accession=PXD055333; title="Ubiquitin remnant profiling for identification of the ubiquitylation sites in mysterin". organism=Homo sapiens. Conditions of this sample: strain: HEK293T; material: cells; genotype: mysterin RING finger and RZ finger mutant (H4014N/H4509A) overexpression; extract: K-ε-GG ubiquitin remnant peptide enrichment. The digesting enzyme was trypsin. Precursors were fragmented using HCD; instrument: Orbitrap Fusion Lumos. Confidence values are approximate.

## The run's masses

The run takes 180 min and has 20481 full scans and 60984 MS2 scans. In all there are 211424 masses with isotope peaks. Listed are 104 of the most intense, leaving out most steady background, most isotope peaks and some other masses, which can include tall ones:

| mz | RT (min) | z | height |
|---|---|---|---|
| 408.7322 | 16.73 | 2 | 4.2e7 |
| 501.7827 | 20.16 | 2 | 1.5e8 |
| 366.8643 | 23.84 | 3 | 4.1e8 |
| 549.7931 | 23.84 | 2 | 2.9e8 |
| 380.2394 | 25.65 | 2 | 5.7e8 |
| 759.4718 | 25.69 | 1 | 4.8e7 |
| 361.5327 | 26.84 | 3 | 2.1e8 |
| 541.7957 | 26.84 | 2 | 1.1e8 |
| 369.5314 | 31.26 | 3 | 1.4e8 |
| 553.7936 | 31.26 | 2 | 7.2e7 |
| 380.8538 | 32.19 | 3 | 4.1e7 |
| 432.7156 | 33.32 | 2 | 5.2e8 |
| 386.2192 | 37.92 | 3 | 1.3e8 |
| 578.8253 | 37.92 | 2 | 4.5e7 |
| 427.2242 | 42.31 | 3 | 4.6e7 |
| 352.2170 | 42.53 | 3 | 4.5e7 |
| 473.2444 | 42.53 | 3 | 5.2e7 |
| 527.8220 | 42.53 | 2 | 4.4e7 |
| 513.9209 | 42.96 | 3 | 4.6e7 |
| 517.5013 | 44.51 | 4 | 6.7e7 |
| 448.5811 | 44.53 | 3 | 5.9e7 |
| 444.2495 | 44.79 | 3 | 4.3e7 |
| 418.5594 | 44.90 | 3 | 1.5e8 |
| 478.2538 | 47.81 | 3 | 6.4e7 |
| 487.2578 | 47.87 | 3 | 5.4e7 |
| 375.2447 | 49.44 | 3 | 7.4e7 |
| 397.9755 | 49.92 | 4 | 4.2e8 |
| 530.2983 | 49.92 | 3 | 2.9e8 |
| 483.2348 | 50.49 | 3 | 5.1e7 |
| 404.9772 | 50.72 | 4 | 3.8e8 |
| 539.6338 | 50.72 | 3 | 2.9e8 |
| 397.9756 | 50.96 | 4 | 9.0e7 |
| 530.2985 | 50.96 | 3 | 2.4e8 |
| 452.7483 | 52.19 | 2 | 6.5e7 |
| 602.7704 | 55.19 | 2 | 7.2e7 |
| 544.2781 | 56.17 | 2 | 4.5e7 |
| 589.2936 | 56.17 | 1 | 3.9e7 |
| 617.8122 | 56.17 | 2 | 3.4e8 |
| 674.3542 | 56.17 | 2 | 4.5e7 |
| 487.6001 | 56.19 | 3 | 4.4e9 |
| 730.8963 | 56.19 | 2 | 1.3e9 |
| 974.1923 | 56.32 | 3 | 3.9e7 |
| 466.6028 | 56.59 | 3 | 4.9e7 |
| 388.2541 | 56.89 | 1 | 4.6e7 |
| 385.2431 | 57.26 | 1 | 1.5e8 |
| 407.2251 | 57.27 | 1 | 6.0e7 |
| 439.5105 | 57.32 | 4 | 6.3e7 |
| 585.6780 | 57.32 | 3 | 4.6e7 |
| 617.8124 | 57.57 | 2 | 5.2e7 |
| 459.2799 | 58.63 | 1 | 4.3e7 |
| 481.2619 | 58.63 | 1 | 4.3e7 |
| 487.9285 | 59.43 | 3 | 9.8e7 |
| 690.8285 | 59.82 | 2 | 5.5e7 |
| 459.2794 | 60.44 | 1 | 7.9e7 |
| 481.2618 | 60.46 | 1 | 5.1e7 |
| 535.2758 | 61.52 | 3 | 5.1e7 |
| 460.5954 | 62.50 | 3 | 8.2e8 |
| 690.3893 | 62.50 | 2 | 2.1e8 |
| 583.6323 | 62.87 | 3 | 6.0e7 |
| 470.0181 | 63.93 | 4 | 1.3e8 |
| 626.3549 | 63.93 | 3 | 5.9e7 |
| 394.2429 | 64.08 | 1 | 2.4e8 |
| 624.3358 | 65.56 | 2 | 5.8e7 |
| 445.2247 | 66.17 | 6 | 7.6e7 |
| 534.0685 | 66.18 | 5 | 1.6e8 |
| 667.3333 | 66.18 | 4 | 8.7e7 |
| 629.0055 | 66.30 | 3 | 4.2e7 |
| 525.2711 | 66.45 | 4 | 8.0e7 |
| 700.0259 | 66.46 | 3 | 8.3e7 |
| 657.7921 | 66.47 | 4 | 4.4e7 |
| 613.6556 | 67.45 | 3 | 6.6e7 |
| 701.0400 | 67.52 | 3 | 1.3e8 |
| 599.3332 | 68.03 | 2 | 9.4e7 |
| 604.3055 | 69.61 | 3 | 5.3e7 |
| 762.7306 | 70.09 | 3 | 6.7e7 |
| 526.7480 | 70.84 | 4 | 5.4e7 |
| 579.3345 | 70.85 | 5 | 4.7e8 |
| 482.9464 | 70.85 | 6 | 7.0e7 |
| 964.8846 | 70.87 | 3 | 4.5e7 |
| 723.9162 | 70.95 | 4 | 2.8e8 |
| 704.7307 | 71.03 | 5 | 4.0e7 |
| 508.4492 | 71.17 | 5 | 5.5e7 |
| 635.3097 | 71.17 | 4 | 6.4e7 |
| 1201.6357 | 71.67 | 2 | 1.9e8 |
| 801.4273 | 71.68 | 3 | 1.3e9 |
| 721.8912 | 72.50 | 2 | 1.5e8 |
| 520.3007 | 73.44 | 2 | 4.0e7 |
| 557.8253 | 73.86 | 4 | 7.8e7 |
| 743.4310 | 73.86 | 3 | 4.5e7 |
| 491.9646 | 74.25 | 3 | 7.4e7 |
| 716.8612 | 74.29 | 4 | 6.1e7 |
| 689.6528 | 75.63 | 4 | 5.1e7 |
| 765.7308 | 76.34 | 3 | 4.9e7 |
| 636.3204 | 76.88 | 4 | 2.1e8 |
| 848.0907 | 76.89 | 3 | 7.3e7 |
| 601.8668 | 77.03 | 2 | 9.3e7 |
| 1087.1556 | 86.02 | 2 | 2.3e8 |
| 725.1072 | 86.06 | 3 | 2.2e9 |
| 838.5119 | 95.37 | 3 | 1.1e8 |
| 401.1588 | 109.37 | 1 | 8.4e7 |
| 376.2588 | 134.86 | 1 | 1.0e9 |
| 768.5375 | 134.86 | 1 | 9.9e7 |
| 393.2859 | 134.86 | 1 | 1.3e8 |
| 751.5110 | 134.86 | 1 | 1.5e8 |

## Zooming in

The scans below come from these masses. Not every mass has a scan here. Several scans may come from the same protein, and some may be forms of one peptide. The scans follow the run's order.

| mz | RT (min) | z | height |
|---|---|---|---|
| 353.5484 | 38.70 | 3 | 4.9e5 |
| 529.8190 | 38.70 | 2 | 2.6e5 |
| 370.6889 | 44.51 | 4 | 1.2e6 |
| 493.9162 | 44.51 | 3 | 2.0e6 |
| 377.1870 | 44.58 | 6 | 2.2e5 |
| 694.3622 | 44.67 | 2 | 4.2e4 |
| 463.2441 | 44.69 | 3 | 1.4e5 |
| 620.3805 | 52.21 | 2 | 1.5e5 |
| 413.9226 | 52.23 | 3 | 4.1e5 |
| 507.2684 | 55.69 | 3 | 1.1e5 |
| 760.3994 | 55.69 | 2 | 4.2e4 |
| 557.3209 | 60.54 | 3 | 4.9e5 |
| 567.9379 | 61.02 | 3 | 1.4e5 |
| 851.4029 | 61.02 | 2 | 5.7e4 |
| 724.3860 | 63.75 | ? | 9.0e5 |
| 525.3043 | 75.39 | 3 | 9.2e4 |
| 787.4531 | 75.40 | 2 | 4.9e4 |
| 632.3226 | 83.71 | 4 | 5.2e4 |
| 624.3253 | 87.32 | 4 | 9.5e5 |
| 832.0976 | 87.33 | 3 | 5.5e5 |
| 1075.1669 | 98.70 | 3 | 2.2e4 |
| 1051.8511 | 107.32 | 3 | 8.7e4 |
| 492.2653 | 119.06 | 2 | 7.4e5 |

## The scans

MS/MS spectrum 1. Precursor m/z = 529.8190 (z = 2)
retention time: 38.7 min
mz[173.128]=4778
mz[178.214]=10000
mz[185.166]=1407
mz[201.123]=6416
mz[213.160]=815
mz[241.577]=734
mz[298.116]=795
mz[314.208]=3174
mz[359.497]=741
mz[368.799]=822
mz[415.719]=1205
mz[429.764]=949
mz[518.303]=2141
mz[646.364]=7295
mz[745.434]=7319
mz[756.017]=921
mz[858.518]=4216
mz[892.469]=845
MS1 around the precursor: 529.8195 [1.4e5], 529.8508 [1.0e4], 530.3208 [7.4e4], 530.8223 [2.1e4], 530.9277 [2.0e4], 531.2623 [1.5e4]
Fragment assignments:
a2 173.128
int. LV-CO 185.166
b2 201.123
int. LV 213.160
b3 314.208
y6++ 429.764
y3 518.303
y4 646.364
y5 745.434
y6 858.518
Ranked matches:
  SLLVQTK[GG]R - 0.99
Source protein: Large ribosomal subunit protein uL3 (RPL3, P39023)

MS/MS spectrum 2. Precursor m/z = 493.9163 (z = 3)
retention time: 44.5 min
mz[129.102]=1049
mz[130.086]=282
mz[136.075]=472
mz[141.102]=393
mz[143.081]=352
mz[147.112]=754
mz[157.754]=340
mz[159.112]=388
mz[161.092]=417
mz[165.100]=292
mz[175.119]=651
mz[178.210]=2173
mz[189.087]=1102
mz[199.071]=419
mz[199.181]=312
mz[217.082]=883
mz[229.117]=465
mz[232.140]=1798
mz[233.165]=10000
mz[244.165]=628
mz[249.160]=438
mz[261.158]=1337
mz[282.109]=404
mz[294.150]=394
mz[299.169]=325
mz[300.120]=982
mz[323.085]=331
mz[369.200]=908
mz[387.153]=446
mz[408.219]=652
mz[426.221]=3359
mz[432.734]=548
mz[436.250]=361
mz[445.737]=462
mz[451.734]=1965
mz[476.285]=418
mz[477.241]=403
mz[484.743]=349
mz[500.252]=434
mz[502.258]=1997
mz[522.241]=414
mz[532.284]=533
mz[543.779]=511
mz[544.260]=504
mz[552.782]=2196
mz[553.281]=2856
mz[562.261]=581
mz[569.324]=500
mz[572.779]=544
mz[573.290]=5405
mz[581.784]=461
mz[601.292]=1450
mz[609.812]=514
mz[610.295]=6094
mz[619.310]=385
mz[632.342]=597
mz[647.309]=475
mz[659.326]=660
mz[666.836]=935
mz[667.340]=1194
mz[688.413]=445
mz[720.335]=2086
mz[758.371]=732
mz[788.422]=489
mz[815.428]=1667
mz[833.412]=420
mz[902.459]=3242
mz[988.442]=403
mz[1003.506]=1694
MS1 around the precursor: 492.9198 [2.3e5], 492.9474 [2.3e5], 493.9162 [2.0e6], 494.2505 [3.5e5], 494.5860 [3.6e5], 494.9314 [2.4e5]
Fragment assignments:
int. TS-CO 161.092
y1 175.119
int. TS 189.087
int. DT-H2O 199.071
int. DT 217.082
int. ID 229.117
y2 232.140
a2 233.165
b2 261.158
y3 369.200
y6++ 408.219
y4 426.221
y7++ 451.734
y8++ 502.258
y9-H2O++ 543.779
y9++ 552.782
y9++ 13C 553.281
y5 573.290
y10-H2O++ 601.292
y10++ 610.295
b6-H2O 647.309
y11++ 666.836
y11++ 13C 667.340
y6 815.428
y7 902.459
y8 1003.506
Ranked matches:
  FIDTTSK[GG]FGHGR - 0.99
Source protein: Large ribosomal subunit protein uL3 (RPL3, P39023) (or a close relative)

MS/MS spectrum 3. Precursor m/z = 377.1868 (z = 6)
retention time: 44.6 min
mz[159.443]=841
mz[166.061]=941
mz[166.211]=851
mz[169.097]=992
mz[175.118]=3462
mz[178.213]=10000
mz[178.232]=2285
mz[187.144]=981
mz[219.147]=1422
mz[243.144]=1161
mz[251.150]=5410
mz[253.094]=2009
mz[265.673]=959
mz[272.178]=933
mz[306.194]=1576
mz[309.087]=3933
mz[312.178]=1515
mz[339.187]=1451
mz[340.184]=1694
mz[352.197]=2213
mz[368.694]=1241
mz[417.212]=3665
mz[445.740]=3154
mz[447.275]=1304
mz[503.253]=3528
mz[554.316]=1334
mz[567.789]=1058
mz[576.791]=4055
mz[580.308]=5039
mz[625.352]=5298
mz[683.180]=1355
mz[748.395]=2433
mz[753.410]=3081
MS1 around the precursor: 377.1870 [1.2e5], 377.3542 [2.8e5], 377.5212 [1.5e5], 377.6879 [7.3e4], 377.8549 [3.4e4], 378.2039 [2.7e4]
Fragment assignments: none made
Ranked matches: unknown

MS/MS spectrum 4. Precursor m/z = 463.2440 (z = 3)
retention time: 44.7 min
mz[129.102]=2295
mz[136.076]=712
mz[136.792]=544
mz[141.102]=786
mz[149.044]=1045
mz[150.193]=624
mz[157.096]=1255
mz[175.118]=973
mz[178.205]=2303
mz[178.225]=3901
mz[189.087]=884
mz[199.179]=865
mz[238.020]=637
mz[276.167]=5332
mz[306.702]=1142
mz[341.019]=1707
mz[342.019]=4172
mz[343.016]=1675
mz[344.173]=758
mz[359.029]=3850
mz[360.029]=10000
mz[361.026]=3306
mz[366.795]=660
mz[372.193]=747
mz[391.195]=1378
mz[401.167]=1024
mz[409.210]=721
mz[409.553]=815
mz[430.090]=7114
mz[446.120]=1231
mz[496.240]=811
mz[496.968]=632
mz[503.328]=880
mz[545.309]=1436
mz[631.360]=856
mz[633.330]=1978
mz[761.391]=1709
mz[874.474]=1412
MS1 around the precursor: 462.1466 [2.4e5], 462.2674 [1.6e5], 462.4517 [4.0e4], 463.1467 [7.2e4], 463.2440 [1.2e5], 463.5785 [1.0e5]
Fragment assignments:
a2 157.096
y1 175.118
y2 276.167
y5-H2O++ 372.193
y3 391.195
b4 401.167
b5-H2O 496.240
y4 633.330
y5 761.391
y6 874.474
Ranked matches:
  SPDTILQK[GG]DTR - 0.99
Source protein: Eukaryotic translation initiation factor 2 subunit 2 (EIF2S2, P20042)

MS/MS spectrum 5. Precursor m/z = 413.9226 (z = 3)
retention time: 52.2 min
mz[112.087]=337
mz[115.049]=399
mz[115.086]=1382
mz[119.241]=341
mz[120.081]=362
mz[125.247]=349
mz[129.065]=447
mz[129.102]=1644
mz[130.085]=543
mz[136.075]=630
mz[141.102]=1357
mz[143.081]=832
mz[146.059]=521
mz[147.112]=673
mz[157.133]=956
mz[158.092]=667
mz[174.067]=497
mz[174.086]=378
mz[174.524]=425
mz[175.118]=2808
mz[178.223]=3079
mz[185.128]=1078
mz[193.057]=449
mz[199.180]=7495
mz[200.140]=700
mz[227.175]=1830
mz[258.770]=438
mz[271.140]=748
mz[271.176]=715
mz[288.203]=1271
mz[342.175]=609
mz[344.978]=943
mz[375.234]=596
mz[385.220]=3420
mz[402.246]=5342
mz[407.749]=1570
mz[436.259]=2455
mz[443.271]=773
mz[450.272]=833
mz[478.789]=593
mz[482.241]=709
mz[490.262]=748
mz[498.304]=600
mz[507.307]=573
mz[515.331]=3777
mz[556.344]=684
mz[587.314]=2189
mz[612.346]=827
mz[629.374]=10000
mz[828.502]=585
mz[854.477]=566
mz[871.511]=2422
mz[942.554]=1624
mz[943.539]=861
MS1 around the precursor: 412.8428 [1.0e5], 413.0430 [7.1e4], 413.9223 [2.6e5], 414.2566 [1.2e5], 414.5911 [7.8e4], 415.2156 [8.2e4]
Fragment assignments:
imm. R-NH3 112.087
int. AA-CO 115.086
int. AA 143.081
int. LA-CO 157.133
y1-NH3 158.092
y1 175.118
int. LA 185.128
a2 199.180
b2 227.175
y2-NH3 271.176
y2 288.203
int. NIN 342.175
y3-NH3 385.220
y3 402.246
y6++ 436.259
y4-NH3 498.304
y4 515.331
y5-NH3 612.346
y5 629.374
y6-NH3 854.477
y6 871.511
y7 942.554
Ranked matches:
  LLAAK[GG]NINLR - 0.99
Source protein: Zinc finger TRAF-type-containing protein 1 (ZFTRAF1, P0DTL6)

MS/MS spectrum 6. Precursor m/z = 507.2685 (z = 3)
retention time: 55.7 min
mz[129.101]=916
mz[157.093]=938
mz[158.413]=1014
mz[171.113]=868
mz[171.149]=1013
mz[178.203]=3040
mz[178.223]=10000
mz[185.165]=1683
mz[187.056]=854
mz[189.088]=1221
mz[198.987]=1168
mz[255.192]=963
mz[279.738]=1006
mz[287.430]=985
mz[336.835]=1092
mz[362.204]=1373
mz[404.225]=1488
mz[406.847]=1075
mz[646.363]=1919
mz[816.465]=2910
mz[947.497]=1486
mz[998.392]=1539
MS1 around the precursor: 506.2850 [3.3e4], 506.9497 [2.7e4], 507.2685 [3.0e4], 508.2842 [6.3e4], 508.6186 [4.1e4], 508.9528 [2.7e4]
Fragment assignments:
a2 189.088
y4 404.225
y5 646.363
y7 816.465
y8 947.497
Ranked matches:
  DTVVGTMGLK[GG]ATGR - 0.90
Source protein: NAD-dependent protein deacylase sirtuin-6 (SIRT6, Q8N6T7)

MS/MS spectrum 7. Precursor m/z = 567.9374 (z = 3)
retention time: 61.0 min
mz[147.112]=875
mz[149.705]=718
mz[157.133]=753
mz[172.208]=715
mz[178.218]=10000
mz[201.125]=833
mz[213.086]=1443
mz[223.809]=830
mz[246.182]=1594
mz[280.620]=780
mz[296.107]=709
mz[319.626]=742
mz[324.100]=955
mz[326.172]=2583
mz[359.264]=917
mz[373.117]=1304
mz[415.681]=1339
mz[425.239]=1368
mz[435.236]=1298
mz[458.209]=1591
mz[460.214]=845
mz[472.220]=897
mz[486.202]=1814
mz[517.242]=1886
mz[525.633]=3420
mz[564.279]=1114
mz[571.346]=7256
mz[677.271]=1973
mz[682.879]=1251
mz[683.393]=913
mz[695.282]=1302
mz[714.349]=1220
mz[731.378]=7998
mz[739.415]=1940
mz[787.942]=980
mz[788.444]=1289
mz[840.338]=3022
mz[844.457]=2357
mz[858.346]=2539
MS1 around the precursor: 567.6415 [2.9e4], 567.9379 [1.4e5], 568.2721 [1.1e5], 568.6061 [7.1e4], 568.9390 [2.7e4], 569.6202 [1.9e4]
Fragment assignments:
y1 147.112
int. PD 213.086
y2 246.182
int. YC[Carbamidomethyl]-CO 296.107
int. YC[Carbamidomethyl] 324.100
int. PDI 326.172
y3 359.264
int. C[Carbamidomethyl]PD 373.117
int. PDIV 425.239
int. IC[Carbamidomethyl]PD 486.202
b3-H2O 517.242
y5 571.346
b4-H2O 677.271
b4 695.282
y6-NH3 714.349
y6 731.378
b5-H2O 840.338
y7 844.457
b5 858.346
Ranked matches:
  EK[GG]YC[Carbamidomethyl]YIC[Carbamidomethyl]PDIVK - 0.99
Source protein: Actin-related protein 3C (ACTR3C, Q9C0K3) (or a close relative)

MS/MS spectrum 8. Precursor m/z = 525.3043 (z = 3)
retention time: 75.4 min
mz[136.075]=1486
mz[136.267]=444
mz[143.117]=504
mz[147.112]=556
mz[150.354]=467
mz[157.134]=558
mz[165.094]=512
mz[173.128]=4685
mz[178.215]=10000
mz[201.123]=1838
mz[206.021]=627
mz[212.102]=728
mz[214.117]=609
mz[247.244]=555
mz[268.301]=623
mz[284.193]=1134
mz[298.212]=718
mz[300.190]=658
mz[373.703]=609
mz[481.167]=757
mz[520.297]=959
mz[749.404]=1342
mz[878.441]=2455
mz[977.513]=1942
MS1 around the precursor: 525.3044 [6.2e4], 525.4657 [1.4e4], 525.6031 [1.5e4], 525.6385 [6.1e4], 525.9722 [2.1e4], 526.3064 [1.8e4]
Fragment assignments:
y1 147.112
a2 173.128
b2 201.123
int. ALL 298.212
b3 300.190
y3 520.297
y5 749.404
y6 878.441
y7 977.513
Ranked matches:
  SLVALLVETQMK[GG]K - 0.95
Source protein: SWI/SNF complex subunit SMARCC1 (SMARCC1, Q92922) (or a close relative)

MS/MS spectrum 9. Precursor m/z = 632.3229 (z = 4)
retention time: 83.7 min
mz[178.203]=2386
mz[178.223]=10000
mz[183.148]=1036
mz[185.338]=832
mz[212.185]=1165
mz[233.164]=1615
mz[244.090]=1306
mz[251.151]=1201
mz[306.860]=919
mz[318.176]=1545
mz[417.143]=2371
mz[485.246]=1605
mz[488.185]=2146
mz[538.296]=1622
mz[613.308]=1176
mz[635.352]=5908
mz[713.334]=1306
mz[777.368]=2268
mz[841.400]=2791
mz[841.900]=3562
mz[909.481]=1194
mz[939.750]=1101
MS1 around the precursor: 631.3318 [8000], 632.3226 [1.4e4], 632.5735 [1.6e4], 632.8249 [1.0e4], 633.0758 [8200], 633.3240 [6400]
Fragment assignments:
b2 251.151
y5++ 318.176
y4 538.296
y5 635.352
b11++ 713.334
b12++ 777.368
b14++ 841.400
b14++ 13C 841.900
Ranked matches:
  LHAWFSW[Dioxidation]LHQSQAGPLPLSYR - 0.20
  LHAW[Dioxidation]FSWLHQSQAGPLPLSYR - 0.20
The site of the modification is ambiguous.
Source protein: Mannosyl-oligosaccharide glucosidase (MOGS, Q13724), if the peptide is right

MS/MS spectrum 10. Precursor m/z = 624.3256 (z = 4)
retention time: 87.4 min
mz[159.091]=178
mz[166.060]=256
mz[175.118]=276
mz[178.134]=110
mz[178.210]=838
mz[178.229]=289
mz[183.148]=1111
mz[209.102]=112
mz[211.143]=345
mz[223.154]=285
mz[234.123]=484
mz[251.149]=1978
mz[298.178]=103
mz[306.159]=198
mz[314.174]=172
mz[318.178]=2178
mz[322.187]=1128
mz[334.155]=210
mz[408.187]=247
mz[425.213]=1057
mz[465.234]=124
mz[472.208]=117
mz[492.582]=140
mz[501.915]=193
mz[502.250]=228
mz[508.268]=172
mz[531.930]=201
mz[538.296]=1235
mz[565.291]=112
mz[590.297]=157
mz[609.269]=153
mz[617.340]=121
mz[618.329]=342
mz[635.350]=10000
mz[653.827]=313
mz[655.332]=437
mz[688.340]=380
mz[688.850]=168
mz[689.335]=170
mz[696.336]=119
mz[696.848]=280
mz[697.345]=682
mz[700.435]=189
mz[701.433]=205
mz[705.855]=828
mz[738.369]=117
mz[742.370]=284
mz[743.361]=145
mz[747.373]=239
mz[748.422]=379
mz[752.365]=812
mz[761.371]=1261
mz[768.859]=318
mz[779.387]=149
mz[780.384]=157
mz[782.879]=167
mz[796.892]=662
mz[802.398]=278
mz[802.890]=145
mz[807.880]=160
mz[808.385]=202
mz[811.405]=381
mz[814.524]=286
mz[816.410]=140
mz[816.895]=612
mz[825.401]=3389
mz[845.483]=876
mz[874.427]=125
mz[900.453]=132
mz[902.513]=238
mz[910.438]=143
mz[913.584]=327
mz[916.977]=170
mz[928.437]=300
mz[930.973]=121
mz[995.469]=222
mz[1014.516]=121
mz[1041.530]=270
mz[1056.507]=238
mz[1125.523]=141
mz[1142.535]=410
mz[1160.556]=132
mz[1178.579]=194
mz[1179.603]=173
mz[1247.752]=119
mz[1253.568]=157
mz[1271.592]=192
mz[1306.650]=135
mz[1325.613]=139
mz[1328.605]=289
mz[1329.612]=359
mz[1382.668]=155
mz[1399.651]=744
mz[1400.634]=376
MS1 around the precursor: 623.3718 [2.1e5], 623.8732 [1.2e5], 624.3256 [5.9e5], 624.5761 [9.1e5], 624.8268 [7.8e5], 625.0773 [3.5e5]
Fragment assignments:
imm. W 159.091
y1 175.118
int. PL-CO 183.148
int. HA 209.102
int. PL 211.143
a2 223.154
b2 251.149
int. PLS 298.178
int. WF-CO 306.159
y5++ 318.178
b3 322.187
int. WF 334.155
y3-NH3 408.187
y3 425.213
b11+++ 465.234
b4 508.268
y4 538.296
y5-H2O 617.340
y5-NH3 618.329
y5 635.350
b10++ 653.827
b5 655.332
b11-H2O++ 688.340
b11++ 697.345
b6 742.370
y6 748.422
b12-H2O++ 752.365
b12++ 761.371
b13++ 796.892
b14-H2O++ 816.410
b14-NH3++ 816.895
b14++ 825.401
y7 845.483
a7 900.453
y8 902.513
b7-H2O 910.438
b7 928.437
b8 1041.530
b9 1178.579
b10 1306.650
Ranked matches:
  LHAWFSWLHQSQAGPLPLSYR - 0.99
Source protein: Mannosyl-oligosaccharide glucosidase (MOGS, Q13724)

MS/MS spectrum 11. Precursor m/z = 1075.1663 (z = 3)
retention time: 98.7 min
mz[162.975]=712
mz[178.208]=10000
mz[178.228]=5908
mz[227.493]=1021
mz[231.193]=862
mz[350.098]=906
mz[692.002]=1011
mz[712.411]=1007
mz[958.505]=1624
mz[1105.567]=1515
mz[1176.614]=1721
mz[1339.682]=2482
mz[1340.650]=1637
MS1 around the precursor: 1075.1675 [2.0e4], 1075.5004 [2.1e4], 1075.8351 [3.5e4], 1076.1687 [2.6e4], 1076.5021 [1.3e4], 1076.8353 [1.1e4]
Fragment assignments:
y8 958.505
y9 1105.567
y10 1176.614
y11 1339.682
Ranked matches:
  MGVLFC[Carbamidomethyl]SSC[Carbamidomethyl]C[Carbamidomethyl]PDLPFIYAFGGQK[GG]EGLR - 0.60
Source protein: Periodic tryptophan protein 1 homolog (PWP1, Q13610), if the peptide is right

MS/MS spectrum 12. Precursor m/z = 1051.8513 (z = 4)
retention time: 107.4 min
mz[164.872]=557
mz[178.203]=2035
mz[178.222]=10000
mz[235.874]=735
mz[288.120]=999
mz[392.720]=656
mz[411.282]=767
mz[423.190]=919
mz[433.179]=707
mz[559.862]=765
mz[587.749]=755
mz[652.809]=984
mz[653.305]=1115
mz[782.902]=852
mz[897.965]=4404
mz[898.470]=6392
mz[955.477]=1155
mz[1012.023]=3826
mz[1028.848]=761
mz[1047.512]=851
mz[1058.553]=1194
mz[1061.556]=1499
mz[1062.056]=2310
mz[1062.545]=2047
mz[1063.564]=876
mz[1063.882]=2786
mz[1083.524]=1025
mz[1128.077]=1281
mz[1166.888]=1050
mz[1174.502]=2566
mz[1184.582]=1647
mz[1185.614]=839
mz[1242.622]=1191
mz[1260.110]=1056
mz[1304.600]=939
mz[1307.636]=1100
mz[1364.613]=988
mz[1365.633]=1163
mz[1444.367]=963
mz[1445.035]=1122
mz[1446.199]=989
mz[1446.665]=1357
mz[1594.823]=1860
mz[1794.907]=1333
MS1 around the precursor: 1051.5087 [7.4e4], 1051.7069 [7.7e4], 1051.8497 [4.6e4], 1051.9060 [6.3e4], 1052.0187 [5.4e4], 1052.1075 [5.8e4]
Fragment assignments: none made
Ranked matches: no confident match

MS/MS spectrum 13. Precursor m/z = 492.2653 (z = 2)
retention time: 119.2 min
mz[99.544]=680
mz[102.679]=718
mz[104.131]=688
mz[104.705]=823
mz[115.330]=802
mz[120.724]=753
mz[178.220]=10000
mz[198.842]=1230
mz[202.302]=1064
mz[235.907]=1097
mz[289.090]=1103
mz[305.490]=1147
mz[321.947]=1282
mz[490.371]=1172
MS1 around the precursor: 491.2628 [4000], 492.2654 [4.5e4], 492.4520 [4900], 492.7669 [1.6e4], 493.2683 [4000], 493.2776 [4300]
Fragment assignments: none made
Ranked matches: unknown

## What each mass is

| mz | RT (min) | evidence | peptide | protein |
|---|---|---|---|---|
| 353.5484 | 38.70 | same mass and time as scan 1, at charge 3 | SLLVQTK[GG]R | RPL3 |
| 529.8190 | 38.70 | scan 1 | SLLVQTK[GG]R | RPL3 |
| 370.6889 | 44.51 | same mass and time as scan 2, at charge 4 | FIDTTSK[GG]FGHGR | RPL3 (or a close relative) |
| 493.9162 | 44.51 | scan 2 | FIDTTSK[GG]FGHGR | RPL3 (or a close relative) |
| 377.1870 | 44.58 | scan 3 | unknown | - |
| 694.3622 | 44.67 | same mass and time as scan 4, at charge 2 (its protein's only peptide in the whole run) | SPDTILQK[GG]DTR | EIF2S2 (rests on one peptide) |
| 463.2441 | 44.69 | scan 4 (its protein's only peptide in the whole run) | SPDTILQK[GG]DTR | EIF2S2 (rests on one peptide) |
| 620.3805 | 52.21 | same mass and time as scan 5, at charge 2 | LLAAK[GG]NINLR | ZFTRAF1 |
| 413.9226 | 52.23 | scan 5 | LLAAK[GG]NINLR | ZFTRAF1 |
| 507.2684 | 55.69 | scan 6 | DTVVGTMGLK[GG]ATGR | SIRT6 |
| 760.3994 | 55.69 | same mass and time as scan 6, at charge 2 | DTVVGTMGLK[GG]ATGR | SIRT6 |
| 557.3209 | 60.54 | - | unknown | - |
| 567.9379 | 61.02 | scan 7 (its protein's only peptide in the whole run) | EK[GG]YC[Carbamidomethyl]YIC[Carbamidomethyl]PDIVK | ACTR3C (or a close relative) (rests on one peptide) |
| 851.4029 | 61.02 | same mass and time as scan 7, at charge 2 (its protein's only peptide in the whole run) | EK[GG]YC[Carbamidomethyl]YIC[Carbamidomethyl]PDIVK | ACTR3C (or a close relative) (rests on one peptide) |
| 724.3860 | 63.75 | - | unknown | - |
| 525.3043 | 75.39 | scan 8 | SLVALLVETQMK[GG]K | SMARCC1 (or a close relative) |
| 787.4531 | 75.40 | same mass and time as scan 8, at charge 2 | SLVALLVETQMK[GG]K | SMARCC1 (or a close relative) |
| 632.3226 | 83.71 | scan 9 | LHAWFSW[Dioxidation]LHQSQAGPLPLSYR (only a guess) | MOGS, if the peptide is right |
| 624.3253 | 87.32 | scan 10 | LHAWFSWLHQSQAGPLPLSYR | MOGS |
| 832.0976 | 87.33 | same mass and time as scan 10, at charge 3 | LHAWFSWLHQSQAGPLPLSYR | MOGS |
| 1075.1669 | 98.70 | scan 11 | MGVLFC[Carbamidomethyl]SSC[Carbamidomethyl]C[Carbamidomethyl]PDLPFIYAFGGQK[GG]EGLR (uncertain) | PWP1, if the peptide is right |
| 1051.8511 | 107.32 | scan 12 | unknown | - |
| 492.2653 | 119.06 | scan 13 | unknown | - |

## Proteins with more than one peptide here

- Scans 1 and 2: 2 peptides of Large ribosomal subunit protein uL3 (RPL3, P39023). These scans cover residues 350-357 and 367-378 of its 403 residues. 1 of the peptides could also come from a close relative.